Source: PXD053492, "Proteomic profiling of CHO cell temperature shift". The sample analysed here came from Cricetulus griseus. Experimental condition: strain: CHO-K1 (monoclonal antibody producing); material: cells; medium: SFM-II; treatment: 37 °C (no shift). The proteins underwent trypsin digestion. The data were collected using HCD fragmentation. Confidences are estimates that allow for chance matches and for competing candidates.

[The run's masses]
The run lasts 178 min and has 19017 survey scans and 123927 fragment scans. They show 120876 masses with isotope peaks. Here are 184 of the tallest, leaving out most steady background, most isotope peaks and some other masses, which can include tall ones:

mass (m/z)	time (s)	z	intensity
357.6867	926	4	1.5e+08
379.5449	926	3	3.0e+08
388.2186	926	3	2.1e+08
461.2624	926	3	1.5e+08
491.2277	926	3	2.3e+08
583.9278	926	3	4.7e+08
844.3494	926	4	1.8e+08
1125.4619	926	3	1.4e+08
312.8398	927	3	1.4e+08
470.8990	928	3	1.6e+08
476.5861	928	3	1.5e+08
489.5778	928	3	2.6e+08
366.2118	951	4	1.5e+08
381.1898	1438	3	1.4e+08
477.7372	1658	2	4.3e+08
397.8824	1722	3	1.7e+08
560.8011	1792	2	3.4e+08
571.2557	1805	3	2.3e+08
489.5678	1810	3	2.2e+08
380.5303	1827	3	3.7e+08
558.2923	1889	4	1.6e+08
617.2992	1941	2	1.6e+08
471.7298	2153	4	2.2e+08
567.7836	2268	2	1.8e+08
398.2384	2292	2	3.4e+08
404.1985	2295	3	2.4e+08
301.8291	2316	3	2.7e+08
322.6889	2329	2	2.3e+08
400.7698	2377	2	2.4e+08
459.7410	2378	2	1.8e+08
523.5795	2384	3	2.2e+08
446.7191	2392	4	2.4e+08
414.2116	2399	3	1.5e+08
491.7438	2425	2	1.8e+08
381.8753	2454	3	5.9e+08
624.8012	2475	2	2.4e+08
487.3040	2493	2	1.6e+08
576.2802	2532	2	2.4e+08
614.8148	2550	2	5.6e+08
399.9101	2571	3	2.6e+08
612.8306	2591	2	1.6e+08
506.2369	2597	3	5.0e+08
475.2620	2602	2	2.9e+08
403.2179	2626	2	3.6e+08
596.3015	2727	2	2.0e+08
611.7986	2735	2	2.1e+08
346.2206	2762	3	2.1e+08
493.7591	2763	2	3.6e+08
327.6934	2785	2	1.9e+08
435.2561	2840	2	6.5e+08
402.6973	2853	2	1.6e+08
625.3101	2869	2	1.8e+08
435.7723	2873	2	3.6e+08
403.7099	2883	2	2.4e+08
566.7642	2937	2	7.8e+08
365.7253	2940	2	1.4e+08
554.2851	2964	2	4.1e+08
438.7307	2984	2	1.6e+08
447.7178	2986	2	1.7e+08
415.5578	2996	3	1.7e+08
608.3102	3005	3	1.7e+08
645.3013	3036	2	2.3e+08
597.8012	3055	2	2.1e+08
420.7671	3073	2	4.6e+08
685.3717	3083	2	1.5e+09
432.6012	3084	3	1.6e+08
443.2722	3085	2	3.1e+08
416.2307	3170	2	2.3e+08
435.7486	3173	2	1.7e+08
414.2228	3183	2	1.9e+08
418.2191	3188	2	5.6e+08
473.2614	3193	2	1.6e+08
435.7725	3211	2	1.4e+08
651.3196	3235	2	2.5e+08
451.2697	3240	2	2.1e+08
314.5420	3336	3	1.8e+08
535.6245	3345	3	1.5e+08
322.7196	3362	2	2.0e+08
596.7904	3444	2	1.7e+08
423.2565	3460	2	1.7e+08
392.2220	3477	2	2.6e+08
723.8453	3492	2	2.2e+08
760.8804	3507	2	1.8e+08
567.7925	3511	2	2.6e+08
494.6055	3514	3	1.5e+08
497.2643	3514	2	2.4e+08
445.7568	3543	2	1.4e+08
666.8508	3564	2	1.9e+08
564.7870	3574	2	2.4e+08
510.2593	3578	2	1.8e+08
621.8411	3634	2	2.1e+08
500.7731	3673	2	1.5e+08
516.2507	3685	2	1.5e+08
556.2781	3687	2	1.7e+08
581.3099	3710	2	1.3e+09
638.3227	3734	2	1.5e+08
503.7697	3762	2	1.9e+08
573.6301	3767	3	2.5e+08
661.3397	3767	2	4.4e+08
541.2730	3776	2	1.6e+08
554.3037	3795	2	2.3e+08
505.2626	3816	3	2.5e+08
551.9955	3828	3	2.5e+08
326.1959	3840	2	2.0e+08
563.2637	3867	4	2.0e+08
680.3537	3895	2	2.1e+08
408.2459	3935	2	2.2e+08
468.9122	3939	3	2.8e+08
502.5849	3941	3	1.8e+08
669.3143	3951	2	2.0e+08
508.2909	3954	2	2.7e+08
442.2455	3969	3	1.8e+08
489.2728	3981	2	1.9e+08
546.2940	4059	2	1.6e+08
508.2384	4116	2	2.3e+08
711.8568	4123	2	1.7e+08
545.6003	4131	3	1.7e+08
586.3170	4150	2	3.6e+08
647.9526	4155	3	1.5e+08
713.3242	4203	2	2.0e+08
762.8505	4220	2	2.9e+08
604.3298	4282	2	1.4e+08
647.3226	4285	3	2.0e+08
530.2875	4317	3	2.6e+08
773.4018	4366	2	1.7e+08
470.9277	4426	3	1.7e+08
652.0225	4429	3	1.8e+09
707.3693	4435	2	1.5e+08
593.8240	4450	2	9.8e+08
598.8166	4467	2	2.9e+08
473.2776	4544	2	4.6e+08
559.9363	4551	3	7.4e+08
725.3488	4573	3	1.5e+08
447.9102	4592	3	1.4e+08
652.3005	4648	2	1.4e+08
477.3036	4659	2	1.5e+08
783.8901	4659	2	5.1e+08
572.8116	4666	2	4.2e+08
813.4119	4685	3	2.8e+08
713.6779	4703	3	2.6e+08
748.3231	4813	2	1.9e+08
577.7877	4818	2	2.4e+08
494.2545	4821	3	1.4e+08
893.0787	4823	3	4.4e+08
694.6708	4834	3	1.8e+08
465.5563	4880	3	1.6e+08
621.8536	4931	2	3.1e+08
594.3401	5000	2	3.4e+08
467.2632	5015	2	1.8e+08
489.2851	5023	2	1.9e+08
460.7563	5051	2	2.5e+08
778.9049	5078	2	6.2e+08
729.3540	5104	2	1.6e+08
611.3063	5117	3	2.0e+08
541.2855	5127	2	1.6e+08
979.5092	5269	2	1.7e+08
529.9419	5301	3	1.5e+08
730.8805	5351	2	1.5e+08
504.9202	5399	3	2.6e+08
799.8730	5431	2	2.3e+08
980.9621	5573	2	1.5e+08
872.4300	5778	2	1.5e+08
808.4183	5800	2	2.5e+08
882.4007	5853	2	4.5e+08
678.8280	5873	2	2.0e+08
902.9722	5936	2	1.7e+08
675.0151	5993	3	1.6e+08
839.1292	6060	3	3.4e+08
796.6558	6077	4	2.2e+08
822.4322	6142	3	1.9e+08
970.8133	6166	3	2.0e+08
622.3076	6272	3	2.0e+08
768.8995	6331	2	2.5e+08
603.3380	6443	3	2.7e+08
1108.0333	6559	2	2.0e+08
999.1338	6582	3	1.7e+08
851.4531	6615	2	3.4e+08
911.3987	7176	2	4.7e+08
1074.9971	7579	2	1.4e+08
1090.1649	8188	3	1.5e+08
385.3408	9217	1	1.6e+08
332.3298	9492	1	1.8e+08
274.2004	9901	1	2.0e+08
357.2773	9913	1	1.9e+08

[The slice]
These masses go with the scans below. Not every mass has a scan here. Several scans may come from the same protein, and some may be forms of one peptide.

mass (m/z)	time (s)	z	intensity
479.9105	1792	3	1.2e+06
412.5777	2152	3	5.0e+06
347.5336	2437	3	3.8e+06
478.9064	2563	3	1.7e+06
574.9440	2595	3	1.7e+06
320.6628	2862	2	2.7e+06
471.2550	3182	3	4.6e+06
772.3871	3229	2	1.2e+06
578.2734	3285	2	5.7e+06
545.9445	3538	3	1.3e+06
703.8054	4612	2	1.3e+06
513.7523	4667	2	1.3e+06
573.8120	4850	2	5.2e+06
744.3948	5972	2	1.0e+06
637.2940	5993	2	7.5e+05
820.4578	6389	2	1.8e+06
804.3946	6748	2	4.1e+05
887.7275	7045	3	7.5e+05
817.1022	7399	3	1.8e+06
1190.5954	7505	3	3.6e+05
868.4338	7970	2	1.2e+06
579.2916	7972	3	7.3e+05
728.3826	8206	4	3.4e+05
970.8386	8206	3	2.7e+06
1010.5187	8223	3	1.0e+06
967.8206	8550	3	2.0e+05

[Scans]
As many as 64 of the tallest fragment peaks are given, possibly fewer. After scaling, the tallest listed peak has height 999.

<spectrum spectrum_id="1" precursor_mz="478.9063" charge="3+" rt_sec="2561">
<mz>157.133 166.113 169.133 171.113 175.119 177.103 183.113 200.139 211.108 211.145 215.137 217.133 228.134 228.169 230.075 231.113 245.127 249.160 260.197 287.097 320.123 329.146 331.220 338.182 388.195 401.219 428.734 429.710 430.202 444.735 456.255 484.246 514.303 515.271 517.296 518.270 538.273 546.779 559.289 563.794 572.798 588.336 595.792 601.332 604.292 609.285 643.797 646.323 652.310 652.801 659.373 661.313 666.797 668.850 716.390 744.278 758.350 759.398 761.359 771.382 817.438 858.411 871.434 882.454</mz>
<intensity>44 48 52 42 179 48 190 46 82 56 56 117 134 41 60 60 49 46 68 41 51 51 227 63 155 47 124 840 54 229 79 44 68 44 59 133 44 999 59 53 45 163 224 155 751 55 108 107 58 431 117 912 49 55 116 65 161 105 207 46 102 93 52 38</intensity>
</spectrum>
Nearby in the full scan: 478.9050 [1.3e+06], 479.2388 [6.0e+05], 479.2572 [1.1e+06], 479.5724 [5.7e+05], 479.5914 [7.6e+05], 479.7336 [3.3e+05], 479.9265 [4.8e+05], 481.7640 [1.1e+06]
Matched peaks:
166.113 y2++
175.119 y1
200.139 a2
211.108 b2-NH3
228.134 b2
230.075 internal-ND
287.097 internal-NDG
320.123 internal-DGF
331.220 y2
388.195 y6++
444.735 y7++
518.270 y8++
538.273 y9-NH3++
546.779 y9++
604.292 y10++
652.310 y11-H2O++
652.801 y11-NH3++
661.313 y11++
758.350 y6-NH3
871.434 y7-NH3
Assignment: LNDGFISQNDRR
Est. probability: 0.99
Protein: Inositol 1,4,5-trisphosphate receptor (A0A8C2LFY5)
Probably mixed in: VKPFM[Oxidation]TGAAEQIK [z=3] - b2 228.169, y2 260.197, y4 517.296, y5 588.336, y6 659.373, y7 716.390, y8 817.438

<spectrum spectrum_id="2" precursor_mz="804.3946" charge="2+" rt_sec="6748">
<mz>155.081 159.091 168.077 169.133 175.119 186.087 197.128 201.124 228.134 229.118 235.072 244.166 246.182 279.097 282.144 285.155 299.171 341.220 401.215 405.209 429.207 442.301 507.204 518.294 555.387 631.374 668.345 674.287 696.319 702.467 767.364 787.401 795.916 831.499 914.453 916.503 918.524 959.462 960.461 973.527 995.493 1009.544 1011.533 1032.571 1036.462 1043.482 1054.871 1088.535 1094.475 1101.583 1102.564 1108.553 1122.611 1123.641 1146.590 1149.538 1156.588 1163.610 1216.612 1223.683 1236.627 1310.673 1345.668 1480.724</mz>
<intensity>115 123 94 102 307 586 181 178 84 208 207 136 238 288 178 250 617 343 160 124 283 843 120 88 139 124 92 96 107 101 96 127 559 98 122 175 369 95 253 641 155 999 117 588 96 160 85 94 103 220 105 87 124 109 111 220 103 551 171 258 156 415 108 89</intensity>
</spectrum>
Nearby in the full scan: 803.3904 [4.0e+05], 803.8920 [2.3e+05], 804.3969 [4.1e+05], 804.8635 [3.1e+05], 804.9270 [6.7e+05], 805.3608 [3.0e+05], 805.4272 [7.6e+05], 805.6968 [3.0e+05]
Matched peaks:
175.119 y1
279.097 b2
405.209 y3
507.204 b4
518.294 y4
631.374 y5
916.503 y8
973.527 y9
1101.583 y10
1216.612 y11
Assignment: YDLDQGLGDLLTER
Est. probability: 0.99
Protein: E3 ubiquitin protein ligase (Rnf20, G3HJY1)

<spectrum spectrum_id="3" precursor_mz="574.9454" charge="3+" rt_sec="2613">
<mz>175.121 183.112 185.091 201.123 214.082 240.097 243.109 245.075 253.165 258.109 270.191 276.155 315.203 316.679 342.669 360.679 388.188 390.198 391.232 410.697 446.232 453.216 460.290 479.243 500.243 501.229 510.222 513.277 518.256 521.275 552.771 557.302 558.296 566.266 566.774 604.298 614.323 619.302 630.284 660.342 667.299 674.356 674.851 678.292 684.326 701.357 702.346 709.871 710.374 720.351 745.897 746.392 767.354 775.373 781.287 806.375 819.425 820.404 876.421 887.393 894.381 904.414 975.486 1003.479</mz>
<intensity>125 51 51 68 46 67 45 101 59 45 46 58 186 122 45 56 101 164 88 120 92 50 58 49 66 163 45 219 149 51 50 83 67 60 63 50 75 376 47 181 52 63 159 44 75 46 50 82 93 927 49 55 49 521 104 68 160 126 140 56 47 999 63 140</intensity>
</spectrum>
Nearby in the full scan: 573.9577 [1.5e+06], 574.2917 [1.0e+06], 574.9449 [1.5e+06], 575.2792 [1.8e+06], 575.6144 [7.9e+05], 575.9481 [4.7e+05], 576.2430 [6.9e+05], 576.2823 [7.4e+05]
Matched peaks:
183.112 internal-VT-H2O
201.123 internal-VT
243.109 internal-QN
245.075 internal-DE
253.165 b2-NH3
270.191 b2
276.155 y2
360.679 y6++
388.188 b6++
390.198 y3
500.243 y4-H2O
501.229 y4-NH3
513.277 b4
518.256 y4
552.771 b9++
619.302 y5
660.342 b5
702.346 y6-H2O
720.351 y6
775.373 b6
819.425 y7
876.421 a7
887.393 b7-NH3
904.414 b7
975.486 a8
1003.479 b8
Assignment: LRQDFDEVTTQNEK
Est. probability: 0.99
Protein: E3 ubiquitin protein ligase (Rnf20, G3HJY1)

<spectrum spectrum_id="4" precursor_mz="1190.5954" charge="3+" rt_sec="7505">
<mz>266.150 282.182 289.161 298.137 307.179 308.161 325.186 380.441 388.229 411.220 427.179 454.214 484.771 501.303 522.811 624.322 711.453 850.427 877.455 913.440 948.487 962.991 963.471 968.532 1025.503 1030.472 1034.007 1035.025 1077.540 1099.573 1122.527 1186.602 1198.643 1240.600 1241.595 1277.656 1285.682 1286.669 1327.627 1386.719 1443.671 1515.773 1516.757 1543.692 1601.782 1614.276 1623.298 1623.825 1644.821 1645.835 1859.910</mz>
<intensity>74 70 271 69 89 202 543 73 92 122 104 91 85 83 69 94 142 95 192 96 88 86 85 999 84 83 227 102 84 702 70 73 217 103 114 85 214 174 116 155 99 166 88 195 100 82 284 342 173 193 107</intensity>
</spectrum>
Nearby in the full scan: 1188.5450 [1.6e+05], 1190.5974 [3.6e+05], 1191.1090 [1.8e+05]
Matched peaks:
289.161 y3
298.137 internal-PEA
307.179 b3-H2O
308.161 b3-NH3
325.186 b3
388.229 y4
411.220 internal-LPEA
427.179 internal-PEAE
484.771 y9++
711.453 y7
850.427 b8
913.440 b17++
962.991 b18++
968.532 y9
1099.573 y10
1198.643 y11
1277.656 b12
1285.682 y12
1386.719 y13
1515.773 y14
1614.276 y30-NH3++
1644.821 y15
1645.835 y15 iso1
Assignment: NPLPEAEVGKLEESAFNVEETSVMPC[Carbamidomethyl]PLLVGGR at M+1
Est. probability: 0.85
Not ruled out: NPLPEAEVGKLEESAFN[Deamidated]VEETSVMPC[Carbamidomethyl]PLLVGGR (0.05)
The 1 Da shift has two readings: isotope or deamidation.
Protein: Splicing factor, suppressor of white-apricot homolog (Sfswap, A0A9J7K7U1)

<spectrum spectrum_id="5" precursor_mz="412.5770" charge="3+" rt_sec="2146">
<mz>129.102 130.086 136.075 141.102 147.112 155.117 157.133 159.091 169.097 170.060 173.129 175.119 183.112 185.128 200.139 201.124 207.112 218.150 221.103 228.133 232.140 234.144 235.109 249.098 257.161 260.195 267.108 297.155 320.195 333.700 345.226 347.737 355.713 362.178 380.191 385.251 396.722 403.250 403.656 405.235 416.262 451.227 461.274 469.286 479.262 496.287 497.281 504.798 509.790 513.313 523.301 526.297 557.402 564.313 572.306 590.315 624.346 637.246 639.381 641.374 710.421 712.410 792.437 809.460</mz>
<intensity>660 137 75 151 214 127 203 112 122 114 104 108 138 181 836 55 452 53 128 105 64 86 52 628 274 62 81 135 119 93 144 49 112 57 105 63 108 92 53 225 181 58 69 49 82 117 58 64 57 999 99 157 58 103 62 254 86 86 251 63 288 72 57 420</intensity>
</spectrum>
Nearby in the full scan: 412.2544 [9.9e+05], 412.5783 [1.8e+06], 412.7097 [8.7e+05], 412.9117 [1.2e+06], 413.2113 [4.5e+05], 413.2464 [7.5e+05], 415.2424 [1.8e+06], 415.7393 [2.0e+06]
Matched peaks:
175.119 y1
200.139 a2
228.133 b2
232.140 y2
257.161 y5++
297.155 internal-PAQ
345.226 y3
396.722 y8-NH3++
405.235 y8++
416.262 y4
469.286 y9++
496.287 y5-NH3
504.798 y10++
513.313 y5
624.346 y6-NH3
641.374 y6
712.410 y7
792.437 y8-NH3
809.460 y8
Assignment: NIAKPAQPALGR
Est. probability: 0.99
Protein: RNA cytidine acetyltransferase (Nat10, G3GYY4)

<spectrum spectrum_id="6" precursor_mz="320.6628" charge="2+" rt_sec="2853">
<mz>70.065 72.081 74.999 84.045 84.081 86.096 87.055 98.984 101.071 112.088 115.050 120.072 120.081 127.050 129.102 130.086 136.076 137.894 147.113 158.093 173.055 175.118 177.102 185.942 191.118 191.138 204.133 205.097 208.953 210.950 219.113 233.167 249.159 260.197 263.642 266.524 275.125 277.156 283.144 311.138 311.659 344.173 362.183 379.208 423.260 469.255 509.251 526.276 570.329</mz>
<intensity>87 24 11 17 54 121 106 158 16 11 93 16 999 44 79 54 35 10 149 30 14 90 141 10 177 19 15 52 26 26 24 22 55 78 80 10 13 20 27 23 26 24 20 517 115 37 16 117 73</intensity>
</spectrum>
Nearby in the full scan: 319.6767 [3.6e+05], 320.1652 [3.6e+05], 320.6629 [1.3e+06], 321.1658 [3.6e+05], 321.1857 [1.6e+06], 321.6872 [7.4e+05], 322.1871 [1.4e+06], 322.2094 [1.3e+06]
Matched peaks: no ion series assigned
Assignment: no confident match

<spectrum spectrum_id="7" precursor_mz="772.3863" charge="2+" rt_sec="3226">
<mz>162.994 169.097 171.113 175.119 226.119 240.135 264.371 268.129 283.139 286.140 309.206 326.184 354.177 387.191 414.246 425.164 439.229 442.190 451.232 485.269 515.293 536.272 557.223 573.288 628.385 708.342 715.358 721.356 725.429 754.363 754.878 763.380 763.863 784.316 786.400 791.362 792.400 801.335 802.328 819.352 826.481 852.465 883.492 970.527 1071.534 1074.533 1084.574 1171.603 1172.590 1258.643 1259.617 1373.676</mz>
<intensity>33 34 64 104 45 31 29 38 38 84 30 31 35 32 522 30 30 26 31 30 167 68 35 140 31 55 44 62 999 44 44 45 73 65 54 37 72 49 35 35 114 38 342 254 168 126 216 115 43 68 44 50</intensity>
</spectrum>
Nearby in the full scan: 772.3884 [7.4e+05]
Matched peaks:
169.097 internal-PA
171.113 b2
175.119 y1
240.135 internal-PAA
268.129 b3-H2O
286.140 b3
414.246 y4
442.190 b5-H2O
515.293 y5
557.223 b6-NH3
628.385 y6
725.429 y7
763.380 precursor-H2O++
801.335 b9-H2O
802.328 b9-NH3
819.352 b9
826.481 y8
883.492 y9
970.527 y10
1084.574 y11
1171.603 y12
1258.643 y13
1373.676 y14
Assignment: GLDSSNSGTPLTPAAR
Est. probability: 0.99
Protein: Nuclear distribution protein nudE homolog 1 isoform X1 (Nde1, G3HFN0)

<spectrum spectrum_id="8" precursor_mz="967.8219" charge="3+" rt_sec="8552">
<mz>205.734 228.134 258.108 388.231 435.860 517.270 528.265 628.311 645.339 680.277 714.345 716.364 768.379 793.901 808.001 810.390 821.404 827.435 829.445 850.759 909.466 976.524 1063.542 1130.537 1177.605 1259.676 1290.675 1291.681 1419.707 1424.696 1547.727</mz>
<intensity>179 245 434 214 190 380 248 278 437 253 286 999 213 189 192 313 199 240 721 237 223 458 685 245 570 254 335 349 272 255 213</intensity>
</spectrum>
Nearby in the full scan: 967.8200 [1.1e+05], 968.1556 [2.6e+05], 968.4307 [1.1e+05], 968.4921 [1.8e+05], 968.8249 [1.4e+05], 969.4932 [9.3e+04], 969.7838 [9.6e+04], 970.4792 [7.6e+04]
Matched peaks:
228.134 b2
258.108 internal-QE
388.231 y3
517.270 y4
628.311 y5-NH3
645.339 y5
714.345 b7
716.364 y6
810.390 b8-NH3
827.435 b8
829.445 y7
909.466 b9-NH3
976.524 y8
1063.542 y9
1177.605 y10
1290.675 y11
1291.681 y11 iso1
1419.707 y12
Assignment: LNSGDNLIVEEAVQELNSFLAQENVR
Est. probability: 0.99
Protein: E3 ubiquitin protein ligase (Rnf20, G3HJY1)

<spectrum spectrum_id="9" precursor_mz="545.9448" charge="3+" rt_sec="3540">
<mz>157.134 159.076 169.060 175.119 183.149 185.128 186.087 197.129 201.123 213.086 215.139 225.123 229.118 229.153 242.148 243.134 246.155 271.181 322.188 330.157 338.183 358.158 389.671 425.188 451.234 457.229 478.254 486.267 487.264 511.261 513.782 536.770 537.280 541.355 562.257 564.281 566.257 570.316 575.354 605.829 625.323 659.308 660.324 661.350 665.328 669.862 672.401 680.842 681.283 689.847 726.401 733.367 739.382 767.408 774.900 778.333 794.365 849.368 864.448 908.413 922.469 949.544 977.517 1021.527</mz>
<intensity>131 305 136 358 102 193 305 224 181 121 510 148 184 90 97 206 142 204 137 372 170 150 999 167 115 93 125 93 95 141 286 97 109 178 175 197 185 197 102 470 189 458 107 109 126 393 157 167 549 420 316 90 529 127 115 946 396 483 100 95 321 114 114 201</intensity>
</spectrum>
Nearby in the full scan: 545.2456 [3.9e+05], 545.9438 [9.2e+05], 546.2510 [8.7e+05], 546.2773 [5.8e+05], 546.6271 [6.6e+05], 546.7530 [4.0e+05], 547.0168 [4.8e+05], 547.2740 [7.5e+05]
Matched peaks:
159.076 b2
175.119 y1
338.183 y2
358.158 internal-VEE
457.229 internal-VEEV
511.261 y8++
536.770 b10++
564.281 y4
625.323 y10++
665.328 y5
680.842 y11-H2O++
689.847 y11++
739.382 y12++
774.900 y13++
794.365 y6
922.469 y7
1021.527 y8
Assignment: SAVEEVVKETPEYR
Est. probability: 0.99
Protein: E3 ubiquitin protein ligase (Rnf20, G3HJY1)

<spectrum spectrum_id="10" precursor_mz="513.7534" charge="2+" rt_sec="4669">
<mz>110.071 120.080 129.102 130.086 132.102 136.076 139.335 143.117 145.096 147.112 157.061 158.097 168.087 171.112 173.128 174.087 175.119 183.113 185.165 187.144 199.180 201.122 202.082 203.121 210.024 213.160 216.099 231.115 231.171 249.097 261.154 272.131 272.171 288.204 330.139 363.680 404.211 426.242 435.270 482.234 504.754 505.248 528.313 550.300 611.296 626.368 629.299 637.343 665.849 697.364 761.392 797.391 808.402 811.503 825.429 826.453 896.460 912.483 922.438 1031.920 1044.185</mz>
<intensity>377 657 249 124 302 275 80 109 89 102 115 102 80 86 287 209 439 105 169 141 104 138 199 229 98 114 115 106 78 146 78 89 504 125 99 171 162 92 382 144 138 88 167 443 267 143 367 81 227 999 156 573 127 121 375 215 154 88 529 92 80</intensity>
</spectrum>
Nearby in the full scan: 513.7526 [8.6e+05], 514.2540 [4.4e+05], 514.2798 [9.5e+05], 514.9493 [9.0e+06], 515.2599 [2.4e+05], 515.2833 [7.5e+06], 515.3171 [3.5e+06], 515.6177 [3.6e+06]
Matched peaks:
120.080 imm(F)
174.087 a2
175.119 y1
202.082 b2
288.204 y2
330.139 b3
404.211 y6-H2O++
435.270 y3
504.754 precursor-H2O++
505.248 precursor-NH3++
550.300 y4
697.364 y5
808.402 y6-NH3
825.429 y6
Assignment: NSQFDFLR
Est. probability: 0.99
Protein: Splicing factor, suppressor of white-apricot homolog (Sfswap, A0A9J7K7U1)

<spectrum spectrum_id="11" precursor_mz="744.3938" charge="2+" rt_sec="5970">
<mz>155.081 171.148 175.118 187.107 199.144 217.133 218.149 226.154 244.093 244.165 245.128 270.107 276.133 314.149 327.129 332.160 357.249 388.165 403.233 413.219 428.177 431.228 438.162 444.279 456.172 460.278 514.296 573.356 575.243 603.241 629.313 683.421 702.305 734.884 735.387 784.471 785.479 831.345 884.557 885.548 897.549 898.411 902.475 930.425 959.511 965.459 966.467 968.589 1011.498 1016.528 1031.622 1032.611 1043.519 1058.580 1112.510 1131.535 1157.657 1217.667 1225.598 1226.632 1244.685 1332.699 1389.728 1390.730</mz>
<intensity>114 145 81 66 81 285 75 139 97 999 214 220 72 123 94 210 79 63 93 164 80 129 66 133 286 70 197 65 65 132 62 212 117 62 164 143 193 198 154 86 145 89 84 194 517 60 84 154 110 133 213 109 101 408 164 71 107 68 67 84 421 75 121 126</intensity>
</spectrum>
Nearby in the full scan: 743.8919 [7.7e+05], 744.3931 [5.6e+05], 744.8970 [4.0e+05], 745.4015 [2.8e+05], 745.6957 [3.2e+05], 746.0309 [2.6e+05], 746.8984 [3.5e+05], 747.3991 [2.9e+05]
Matched peaks:
175.118 y1
244.093 b2
683.421 y6
735.387 precursor-H2O++
784.471 y7
897.549 y8
968.589 y9
1112.510 b10-NH3
1225.598 b11-NH3
1244.685 y11
Assignment: QDFEALTPNLLAR
Est. probability: 0.90
Protein: RNA cytidine acetyltransferase (Nat10, G3GYY4)
Probably mixed in: PGDGEFVEVISLPK [z=2] - b2 155.081, y2 244.165, b3 270.107, b4 327.129, y3 357.249, y4 444.279, b5 456.172, b6 603.241, b7 702.305, y7 785.479, b9 930.425, y12 1332.699, y13 1389.728

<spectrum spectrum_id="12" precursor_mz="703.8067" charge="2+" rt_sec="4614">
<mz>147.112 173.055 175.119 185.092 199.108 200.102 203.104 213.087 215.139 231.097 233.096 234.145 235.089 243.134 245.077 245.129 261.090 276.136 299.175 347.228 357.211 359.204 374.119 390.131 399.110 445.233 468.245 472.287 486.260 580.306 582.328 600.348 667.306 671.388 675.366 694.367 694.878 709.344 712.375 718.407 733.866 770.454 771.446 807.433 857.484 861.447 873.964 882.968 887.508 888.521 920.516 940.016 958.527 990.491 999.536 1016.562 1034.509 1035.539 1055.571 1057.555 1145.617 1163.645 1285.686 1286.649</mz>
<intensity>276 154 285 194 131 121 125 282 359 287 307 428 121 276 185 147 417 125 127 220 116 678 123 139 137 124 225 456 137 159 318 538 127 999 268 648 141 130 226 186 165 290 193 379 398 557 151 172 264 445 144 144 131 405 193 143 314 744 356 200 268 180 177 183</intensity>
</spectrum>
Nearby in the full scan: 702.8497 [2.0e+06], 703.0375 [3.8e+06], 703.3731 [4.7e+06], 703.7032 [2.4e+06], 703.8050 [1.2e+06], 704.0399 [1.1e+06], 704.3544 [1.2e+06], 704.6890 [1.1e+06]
Matched peaks:
147.112 y1
173.055 b2
234.145 y2
347.228 y3
399.110 b4-H2O
675.366 y6
861.447 y7
990.491 y8
Assignment: GDDEEWNDVLSK
Est. probability: 0.90
Protein: RNA cytidine acetyltransferase (Nat10, G3GYY4)
Probably mixed in: ETIELVHTEPTSVAQLPSR [z=3] - y1 175.119, b2 231.097, y3 359.204, y4 472.287, y5 600.348, y7 770.454, y8 857.484, y9 958.527

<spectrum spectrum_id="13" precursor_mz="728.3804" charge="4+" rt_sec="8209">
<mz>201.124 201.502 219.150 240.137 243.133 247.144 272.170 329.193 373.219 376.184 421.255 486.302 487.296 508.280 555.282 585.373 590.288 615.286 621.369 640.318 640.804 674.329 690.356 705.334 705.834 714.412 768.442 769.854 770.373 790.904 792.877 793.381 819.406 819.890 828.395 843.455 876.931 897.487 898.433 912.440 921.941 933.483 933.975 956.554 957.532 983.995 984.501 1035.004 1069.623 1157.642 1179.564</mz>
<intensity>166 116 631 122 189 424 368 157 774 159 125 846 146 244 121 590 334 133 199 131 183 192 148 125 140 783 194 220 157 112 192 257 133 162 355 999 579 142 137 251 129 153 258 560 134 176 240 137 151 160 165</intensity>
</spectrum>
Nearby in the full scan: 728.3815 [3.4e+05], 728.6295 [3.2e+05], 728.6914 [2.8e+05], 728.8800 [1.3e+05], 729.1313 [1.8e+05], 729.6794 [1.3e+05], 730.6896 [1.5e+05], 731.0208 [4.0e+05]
Matched peaks:
201.124 internal-TV
219.150 a2
243.133 internal-EI
247.144 b2
272.170 y2
373.219 y3
376.184 b3
486.302 y4
585.373 y5
714.412 y6
792.877 b14++
793.381 b14++ iso1
819.890 b15-NH3++
828.395 b15++
843.455 y7
912.440 b17-H2O++
1069.623 y9
Assignment: VFETPQEIHTVSSEAVSLLEEVITPR
Est. probability: 0.90
Protein: RNA cytidine acetyltransferase (Nat10, G3GYY4)

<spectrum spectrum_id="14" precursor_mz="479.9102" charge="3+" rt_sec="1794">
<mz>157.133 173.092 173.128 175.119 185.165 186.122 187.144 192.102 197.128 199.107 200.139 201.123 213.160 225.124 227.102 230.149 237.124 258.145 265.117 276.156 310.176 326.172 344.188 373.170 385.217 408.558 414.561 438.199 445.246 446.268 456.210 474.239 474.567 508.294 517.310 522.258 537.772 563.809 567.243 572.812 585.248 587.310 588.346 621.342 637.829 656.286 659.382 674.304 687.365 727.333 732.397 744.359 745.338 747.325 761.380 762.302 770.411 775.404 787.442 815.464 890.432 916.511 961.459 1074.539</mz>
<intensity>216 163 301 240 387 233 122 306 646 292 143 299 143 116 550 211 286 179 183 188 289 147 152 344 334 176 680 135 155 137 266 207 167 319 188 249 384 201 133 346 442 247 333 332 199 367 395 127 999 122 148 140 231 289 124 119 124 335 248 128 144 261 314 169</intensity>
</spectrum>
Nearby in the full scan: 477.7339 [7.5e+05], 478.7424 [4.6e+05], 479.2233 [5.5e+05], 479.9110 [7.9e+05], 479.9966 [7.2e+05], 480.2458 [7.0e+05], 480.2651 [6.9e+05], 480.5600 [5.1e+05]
Matched peaks:
237.124 a2
258.145 y2-H2O
265.117 b2
276.156 y2
474.239 precursor-NH3+++
537.772 y9++
587.310 y10++
637.829 y11++
744.359 y6-NH3
761.380 y6
890.432 y7
961.459 y8
1074.539 y9
Assignment: YTVLAENKNEEK
Est. probability: 0.99
Protein: Splicing factor, suppressor of white-apricot homolog (Sfswap, A0A9J7K7U1)
Probably mixed in: TAQAAAALSR [z=2] - b2 173.092, y1 175.119, y5 517.310, y6 588.346, y7 659.382, y8 787.442

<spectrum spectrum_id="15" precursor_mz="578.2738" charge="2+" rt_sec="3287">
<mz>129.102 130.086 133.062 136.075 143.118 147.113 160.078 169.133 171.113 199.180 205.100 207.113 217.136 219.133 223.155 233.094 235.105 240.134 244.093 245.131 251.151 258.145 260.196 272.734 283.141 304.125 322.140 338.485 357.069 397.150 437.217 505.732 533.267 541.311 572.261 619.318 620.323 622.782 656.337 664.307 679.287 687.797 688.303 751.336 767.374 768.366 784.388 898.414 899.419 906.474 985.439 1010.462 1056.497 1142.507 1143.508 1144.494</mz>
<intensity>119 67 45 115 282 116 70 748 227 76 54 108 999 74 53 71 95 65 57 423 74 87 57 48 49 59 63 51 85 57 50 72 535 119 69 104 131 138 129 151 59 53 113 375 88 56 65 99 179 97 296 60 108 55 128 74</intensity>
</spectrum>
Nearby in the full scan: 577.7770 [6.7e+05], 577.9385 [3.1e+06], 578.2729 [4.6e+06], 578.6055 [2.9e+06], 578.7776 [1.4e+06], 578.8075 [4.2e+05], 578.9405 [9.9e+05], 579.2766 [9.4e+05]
Matched peaks:
143.118 a2
171.113 b2
240.134 b3-H2O
258.145 b3
322.140 internal-SFS
533.267 y5
664.307 y6
751.336 y7
898.414 y8
985.439 y9
Assignment: VASFSMPSSSR
Est. probability: 0.99
Protein: Inositol 1,4,5-trisphosphate receptor (A0A8C2LFY5)
Probably mixed in: IMIMTDQDQDGSHIK [z=3] - y1 147.113, b2 245.131, y2 260.196, y5 541.311, y6 656.337, y7 784.388, y8 899.419, y10 1142.507

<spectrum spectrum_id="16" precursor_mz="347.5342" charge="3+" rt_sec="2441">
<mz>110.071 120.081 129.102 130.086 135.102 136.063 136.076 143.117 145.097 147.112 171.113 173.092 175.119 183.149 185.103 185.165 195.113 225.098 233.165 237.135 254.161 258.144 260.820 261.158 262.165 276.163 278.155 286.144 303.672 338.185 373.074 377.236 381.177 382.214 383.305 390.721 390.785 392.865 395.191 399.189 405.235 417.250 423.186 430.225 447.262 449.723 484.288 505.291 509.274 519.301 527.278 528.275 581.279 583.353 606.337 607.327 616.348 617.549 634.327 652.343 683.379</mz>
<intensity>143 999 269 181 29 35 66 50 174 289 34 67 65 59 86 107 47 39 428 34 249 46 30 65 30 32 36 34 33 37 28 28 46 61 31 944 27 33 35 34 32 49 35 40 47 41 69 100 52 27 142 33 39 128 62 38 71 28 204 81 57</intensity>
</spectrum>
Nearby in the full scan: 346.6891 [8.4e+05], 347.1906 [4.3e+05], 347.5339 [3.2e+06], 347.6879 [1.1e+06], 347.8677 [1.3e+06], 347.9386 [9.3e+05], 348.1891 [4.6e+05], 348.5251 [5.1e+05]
Matched peaks:
120.081 imm(F)
129.102 y1-H2O
130.086 y1-NH3
147.112 y1
195.113 internal-PP
233.165 a2
254.161 internal-PR
258.144 y2-H2O
261.158 b2
381.177 internal-PPGE
390.721 y7++
430.225 y4
447.262 y8++
509.274 y5-H2O
527.278 y5
634.327 internal-PRPPGE
683.379 y6
Assignment: FLPRPPGEK
Est. probability: 0.90
Not ruled out: FLLFMKNK (0.05)
Another sequence also explains some of the peaks.

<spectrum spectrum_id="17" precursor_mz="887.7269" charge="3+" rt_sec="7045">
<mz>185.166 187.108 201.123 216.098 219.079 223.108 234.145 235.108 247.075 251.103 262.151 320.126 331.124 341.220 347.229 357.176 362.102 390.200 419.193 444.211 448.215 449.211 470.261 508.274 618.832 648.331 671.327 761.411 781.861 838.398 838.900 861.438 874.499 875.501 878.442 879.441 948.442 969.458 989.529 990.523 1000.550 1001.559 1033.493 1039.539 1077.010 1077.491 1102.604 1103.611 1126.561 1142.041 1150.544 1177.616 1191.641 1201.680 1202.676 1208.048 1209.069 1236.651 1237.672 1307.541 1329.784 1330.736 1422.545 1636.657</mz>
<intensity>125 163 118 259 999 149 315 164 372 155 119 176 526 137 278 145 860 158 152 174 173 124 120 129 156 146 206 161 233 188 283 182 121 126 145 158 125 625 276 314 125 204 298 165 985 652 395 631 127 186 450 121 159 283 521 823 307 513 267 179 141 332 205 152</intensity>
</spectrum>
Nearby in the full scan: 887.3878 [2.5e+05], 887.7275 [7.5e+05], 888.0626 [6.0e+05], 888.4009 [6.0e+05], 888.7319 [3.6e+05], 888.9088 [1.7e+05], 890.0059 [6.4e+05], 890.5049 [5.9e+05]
Relative to scan 12, this peptide measures about 1254.56 Da heavier. Recurring here: that scan's y2, y3 and y7.
Matched peaks:
219.079 a2
234.145 y2
247.075 b2
347.229 y3
362.102 b3
781.861 y13++
838.398 y14++
838.900 y14++ iso1
861.438 y7
969.458 y16++
1033.493 y17++
1077.010 y18++
1142.041 y19-NH3++
1150.544 y19++
1208.048 y20++
Assignment: DMDFSQYVIRGDDEEWNDVLSK
Est. probability: 0.90
Protein: RNA cytidine acetyltransferase (Nat10, G3GYY4)

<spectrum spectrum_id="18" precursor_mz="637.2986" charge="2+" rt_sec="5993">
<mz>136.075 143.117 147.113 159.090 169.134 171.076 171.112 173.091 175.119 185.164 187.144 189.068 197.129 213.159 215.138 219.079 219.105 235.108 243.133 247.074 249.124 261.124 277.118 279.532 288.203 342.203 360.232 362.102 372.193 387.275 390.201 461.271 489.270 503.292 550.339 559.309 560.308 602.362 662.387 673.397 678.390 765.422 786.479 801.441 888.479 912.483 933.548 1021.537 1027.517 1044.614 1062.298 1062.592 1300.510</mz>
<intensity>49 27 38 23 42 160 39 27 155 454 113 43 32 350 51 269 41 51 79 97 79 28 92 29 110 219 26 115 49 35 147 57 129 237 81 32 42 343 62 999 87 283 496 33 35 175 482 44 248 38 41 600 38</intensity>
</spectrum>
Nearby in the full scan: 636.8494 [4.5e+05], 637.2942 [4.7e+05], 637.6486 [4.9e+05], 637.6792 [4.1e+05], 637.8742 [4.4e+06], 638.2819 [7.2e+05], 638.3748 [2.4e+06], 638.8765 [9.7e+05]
Matched peaks:
136.075 imm(Y)
175.119 y1
219.079 a2
247.074 b2
288.203 y2
362.102 b3
387.275 y3
550.339 y4
678.390 y5
765.422 y6
912.483 y7
1027.517 y8
Assignment: DMDFSQYVIR
Est. probability: 0.99
Protein: RNA cytidine acetyltransferase (Nat10, G3GYY4)
Probably mixed in: VLEFIAVSQLR [z=2] - b2 213.159, b3 342.203, b4 489.270, y4 503.292, y5 602.362, y6 673.397, y7 786.479, y8 933.548, y9 1062.592

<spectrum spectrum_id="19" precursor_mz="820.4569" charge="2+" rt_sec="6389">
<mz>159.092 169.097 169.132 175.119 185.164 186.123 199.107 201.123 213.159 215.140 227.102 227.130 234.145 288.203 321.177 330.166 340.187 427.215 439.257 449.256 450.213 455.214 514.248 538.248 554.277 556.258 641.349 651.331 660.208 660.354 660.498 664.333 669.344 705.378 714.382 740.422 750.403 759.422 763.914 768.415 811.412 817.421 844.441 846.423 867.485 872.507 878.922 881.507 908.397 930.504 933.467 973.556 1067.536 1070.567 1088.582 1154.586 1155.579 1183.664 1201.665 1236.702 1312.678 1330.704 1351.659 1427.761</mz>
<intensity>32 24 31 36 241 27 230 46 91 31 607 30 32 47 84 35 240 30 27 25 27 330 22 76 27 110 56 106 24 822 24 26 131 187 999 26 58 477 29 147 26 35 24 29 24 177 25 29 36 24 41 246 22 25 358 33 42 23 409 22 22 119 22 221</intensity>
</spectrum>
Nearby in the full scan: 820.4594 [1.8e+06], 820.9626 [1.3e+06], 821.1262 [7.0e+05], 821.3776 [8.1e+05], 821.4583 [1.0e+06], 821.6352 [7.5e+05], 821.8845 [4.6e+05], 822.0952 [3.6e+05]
Matched peaks:
185.164 a2
199.107 internal-PE-CO
213.159 b2
215.140 internal-TI
227.102 internal-PE
234.145 y2
321.177 y3
330.166 internal-LDT
340.187 internal-PEL
427.215 internal-PLES
439.257 b4
450.213 y4
455.214 internal-PELD
514.248 internal-PLESS
556.258 internal-PELDT
660.354 y6
669.344 internal-PELDTI
705.378 y13-H2O++
714.382 y13++
740.422 a7
750.403 b7-H2O
759.422 y7
763.914 y14++
768.415 b7
872.507 y8
881.507 b8
973.556 y9
1070.567 y10-H2O
1088.582 y10
1183.664 y11-H2O
1201.665 y11
1330.704 y12
1427.761 y13
Assignment: LVPELDTIVPLESSK
Est. probability: 0.99
Protein: Propionyl-CoA carboxylase beta chain, mitochondrial (Pccb, A0A8C2LTG5)

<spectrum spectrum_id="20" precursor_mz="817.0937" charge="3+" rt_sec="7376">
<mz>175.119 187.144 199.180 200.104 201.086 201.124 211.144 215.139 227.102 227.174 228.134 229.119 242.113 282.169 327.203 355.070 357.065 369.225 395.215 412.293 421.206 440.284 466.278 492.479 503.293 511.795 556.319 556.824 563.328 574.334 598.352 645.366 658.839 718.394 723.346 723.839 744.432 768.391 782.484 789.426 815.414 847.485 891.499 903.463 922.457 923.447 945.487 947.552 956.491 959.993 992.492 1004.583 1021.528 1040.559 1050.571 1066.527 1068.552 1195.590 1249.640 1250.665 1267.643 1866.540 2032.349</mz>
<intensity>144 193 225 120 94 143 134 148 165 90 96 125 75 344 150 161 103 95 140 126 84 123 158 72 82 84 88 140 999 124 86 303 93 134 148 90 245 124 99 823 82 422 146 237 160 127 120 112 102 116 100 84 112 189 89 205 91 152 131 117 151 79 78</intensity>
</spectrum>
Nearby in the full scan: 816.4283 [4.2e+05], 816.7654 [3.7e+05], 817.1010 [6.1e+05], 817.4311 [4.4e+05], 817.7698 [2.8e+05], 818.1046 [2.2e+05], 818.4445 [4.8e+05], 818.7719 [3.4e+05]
Matched peaks:
175.119 y1
503.293 y4
556.319 y5-H2O
574.334 y5
645.366 y6
658.839 b12++
723.346 b13++
744.432 y7
891.499 y8
1004.583 y9
Assignment: SGTLNIKQDDPFELFVAATNIR
Est. probability: 0.90
Protein: RNA cytidine acetyltransferase (Nat10, G3GYY4)
Probably mixed in: ILGGVISAISEAAAQYNPEPPPPR [z=3] - b2 227.174, y3 369.225, b5 440.284, y4 466.278, y5 563.328, y7 789.426, y8 903.463, y9 1066.527

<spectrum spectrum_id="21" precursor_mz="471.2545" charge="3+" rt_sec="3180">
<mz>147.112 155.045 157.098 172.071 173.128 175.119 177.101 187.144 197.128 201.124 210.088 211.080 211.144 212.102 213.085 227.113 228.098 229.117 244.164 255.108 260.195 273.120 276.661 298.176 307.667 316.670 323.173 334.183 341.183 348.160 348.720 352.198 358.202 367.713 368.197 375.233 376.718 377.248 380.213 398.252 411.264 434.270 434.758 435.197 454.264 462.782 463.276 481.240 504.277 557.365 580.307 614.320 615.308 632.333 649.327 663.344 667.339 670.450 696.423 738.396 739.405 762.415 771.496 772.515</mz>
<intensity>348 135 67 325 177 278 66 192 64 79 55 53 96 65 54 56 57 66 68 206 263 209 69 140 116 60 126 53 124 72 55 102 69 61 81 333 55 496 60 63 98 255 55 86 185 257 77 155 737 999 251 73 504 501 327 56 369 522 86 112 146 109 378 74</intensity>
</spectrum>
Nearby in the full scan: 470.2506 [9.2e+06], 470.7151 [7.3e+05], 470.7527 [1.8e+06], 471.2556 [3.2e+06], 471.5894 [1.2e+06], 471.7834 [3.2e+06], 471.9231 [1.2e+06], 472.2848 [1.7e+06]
Matched peaks:
175.119 y1
187.144 a2
197.128 b2-H2O
307.667 y5-H2O++
316.670 y5++
334.183 b3-H2O
352.198 b3
358.202 y3-NH3
375.233 y3
481.240 b4
504.277 y4
580.307 b5
614.320 y5-H2O
615.308 y5-NH3
632.333 y5
649.327 b6-H2O
667.339 b6
762.415 b7-H2O
Assignment: TLHEVSLQESIR
Est. probability: 0.99
Protein: RNA cytidine acetyltransferase (Nat10, G3GYY4)

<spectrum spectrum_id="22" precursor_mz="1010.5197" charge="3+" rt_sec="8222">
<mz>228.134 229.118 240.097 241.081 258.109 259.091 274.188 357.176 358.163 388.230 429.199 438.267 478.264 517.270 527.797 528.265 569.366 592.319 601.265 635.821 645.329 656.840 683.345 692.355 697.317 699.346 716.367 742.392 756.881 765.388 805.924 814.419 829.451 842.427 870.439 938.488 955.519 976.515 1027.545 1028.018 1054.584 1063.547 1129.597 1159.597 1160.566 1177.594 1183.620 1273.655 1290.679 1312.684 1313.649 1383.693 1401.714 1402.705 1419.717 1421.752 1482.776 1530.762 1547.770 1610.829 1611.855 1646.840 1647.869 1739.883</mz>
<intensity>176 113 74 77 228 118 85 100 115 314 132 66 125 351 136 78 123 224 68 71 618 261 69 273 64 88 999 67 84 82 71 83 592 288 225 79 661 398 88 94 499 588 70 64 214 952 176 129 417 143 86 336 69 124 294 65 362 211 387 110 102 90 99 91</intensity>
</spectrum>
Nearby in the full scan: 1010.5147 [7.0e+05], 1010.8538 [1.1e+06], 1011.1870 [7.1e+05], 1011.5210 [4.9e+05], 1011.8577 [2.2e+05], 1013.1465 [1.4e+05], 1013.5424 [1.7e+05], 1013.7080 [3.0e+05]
Against scan 8, the neutral mass is about 128.09 Da heavier. Shared peaks include that scan's y5, y6, y7, y8, y9, y10, y11 and y12. Moved by the same mass: scan 8's b7 to 842.427 (b8 here), b8 to 955.519 (b9 here).
Matched peaks:
228.134 internal-LN
229.118 internal-VE
240.097 internal-QE-H2O
241.081 internal-EE-H2O
258.109 internal-QE
259.091 internal-EE
274.188 y2
357.176 internal-VQE
358.163 internal-VEE
388.230 y3
429.199 internal-VEEA
478.264 b9++
517.270 y4
527.797 b10++
592.319 b11++
645.329 y5
656.840 b12++
683.345 b13-H2O++
692.355 b13++
699.346 y6-NH3
716.367 y6
765.388 y13-H2O++
805.924 b15++
829.451 y7
842.427 b8
870.439 b16++
938.488 b9-NH3
955.519 b9
976.515 y8
1054.584 b10
1063.547 y9
1159.597 y10-H2O
1160.566 y10-NH3
1177.594 y10
1183.620 b11
1273.655 y11-NH3
1290.679 y11
1312.684 b12
1383.693 b13
1401.714 y12-H2O
1402.705 y12-NH3
1419.717 y12
1482.776 b14
1530.762 y13-NH3
1547.770 y13
1610.829 b15
1646.840 y14
1739.883 b16
Assignment: KLNSGDNLIVEEAVQELNSFLAQENVR
Est. probability: 0.99
Protein: E3 ubiquitin protein ligase (Rnf20, G3HJY1)

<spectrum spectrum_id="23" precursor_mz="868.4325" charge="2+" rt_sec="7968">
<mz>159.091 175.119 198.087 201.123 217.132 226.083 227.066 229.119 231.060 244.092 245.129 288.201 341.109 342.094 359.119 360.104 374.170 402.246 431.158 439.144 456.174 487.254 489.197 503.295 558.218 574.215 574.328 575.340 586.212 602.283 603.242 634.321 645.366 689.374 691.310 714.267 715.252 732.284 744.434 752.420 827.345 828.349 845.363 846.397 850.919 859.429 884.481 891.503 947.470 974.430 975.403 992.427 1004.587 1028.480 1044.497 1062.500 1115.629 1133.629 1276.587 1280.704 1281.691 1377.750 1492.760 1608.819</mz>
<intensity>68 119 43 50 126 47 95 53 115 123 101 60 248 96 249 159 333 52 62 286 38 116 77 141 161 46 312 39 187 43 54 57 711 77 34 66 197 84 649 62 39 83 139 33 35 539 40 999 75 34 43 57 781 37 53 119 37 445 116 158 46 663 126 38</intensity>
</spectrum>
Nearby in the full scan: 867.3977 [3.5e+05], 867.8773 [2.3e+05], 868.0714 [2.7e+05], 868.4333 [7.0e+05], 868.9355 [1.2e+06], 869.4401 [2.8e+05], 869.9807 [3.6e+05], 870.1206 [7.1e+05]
Relative to scan 20, this peptide measures about 713.41 Da lighter. Recurring here: scan 20's y1, y4, y5, y6, y7, y8 and y9.
Matched peaks:
175.119 y1
217.132 internal-PF-CO
226.083 b2-H2O
227.066 b2-NH3
231.060 internal-DD
244.092 b2
245.129 internal-PF
288.201 y2
341.109 b3-H2O
342.094 b3-NH3
359.119 b3
374.170 internal-PFE
402.246 y3
439.144 b4-NH3
456.174 b4
487.254 internal-PFEL
489.197 internal-DPFE
503.295 y4
574.328 y5
586.212 b5-NH3
603.242 b5
634.321 internal-PFELF
645.366 y6
689.374 y12++
714.267 b6-H2O
715.252 b6-NH3
732.284 b6
744.434 y7
827.345 b7-H2O
828.349 b7-NH3
845.363 b7
859.429 precursor-H2O++
891.503 y8
974.430 b8-H2O
975.403 b8-NH3
992.427 b8
1004.587 y9
1115.629 y10-H2O
1133.629 y10
1280.704 y11
1377.750 y12
1492.760 y13
Assignment: QDDPFELFVAATNIR
Est. probability: 0.99
Protein: RNA cytidine acetyltransferase (Nat10, G3GYY4)

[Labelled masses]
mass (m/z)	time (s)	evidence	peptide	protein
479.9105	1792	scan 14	YTVLAENKNEEK	Sfswap
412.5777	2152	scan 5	NIAKPAQPALGR	Nat10
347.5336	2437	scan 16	FLPRPPGEK	-
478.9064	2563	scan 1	LNDGFISQNDRR	Inositol 1,4,5-trisphosphate receptor (A0A8C2LFY5)
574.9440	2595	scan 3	LRQDFDEVTTQNEK	Rnf20
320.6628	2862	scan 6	unknown	-
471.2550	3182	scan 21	TLHEVSLQESIR	Nat10
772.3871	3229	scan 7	GLDSSNSGTPLTPAAR	Nde1
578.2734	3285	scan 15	VASFSMPSSSR	Inositol 1,4,5-trisphosphate receptor (A0A8C2LFY5)
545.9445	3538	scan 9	SAVEEVVKETPEYR	Rnf20
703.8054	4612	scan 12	GDDEEWNDVLSK	Nat10
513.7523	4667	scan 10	NSQFDFLR	Sfswap
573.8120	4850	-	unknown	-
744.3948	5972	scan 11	QDFEALTPNLLAR	Nat10
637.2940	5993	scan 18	DMDFSQYVIR	Nat10
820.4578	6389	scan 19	LVPELDTIVPLESSK	Pccb
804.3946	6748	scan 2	YDLDQGLGDLLTER	Rnf20
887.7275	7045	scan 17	DMDFSQYVIRGDDEEWNDVLSK	Nat10
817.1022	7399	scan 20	SGTLNIKQDDPFELFVAATNIR	Nat10
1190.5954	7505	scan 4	NPLPEAEVGKLEESAFNVEETSVMPC[Carbamidomethyl]PLLVGGR at M+1	Sfswap
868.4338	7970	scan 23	QDDPFELFVAATNIR	Nat10
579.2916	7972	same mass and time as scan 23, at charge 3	QDDPFELFVAATNIR	Nat10
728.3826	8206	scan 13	VFETPQEIHTVSSEAVSLLEEVITPR	Nat10
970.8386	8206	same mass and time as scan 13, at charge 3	VFETPQEIHTVSSEAVSLLEEVITPR	Nat10
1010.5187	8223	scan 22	KLNSGDNLIVEEAVQELNSFLAQENVR	Rnf20
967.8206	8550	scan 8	LNSGDNLIVEEAVQELNSFLAQENVR	Rnf20

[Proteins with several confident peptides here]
- Scans 1 and 15: 2 peptides of Inositol 1,4,5-trisphosphate receptor (A0A8C2LFY5). These scans cover residues 461-472 and 1832-1842 of its 2672 residues.
- Scans 2, 3, 8, 9 and 22: 5 peptides of E3 ubiquitin protein ligase (Rnf20, G3HJY1). These scans cover residues 111-124, 205-231, 349-362 and 369-382 of its 975 residues.
- Scans 4, 10 and 14: 3 peptides of Splicing factor, suppressor of white-apricot homolog (Sfswap, A0A9J7K7U1). These scans cover residues 237-244, 265-276 and 731-763 of its 1034 residues.
- Scans 5, 11, 12, 13, 17, 18, 20, 21 and 23: 9 peptides of RNA cytidine acetyltransferase (Nat10, G3GYY4). These scans cover residues 82-103, 124-136, 459-470, 663-688, 799-810 and 957-978 of its 1025 residues.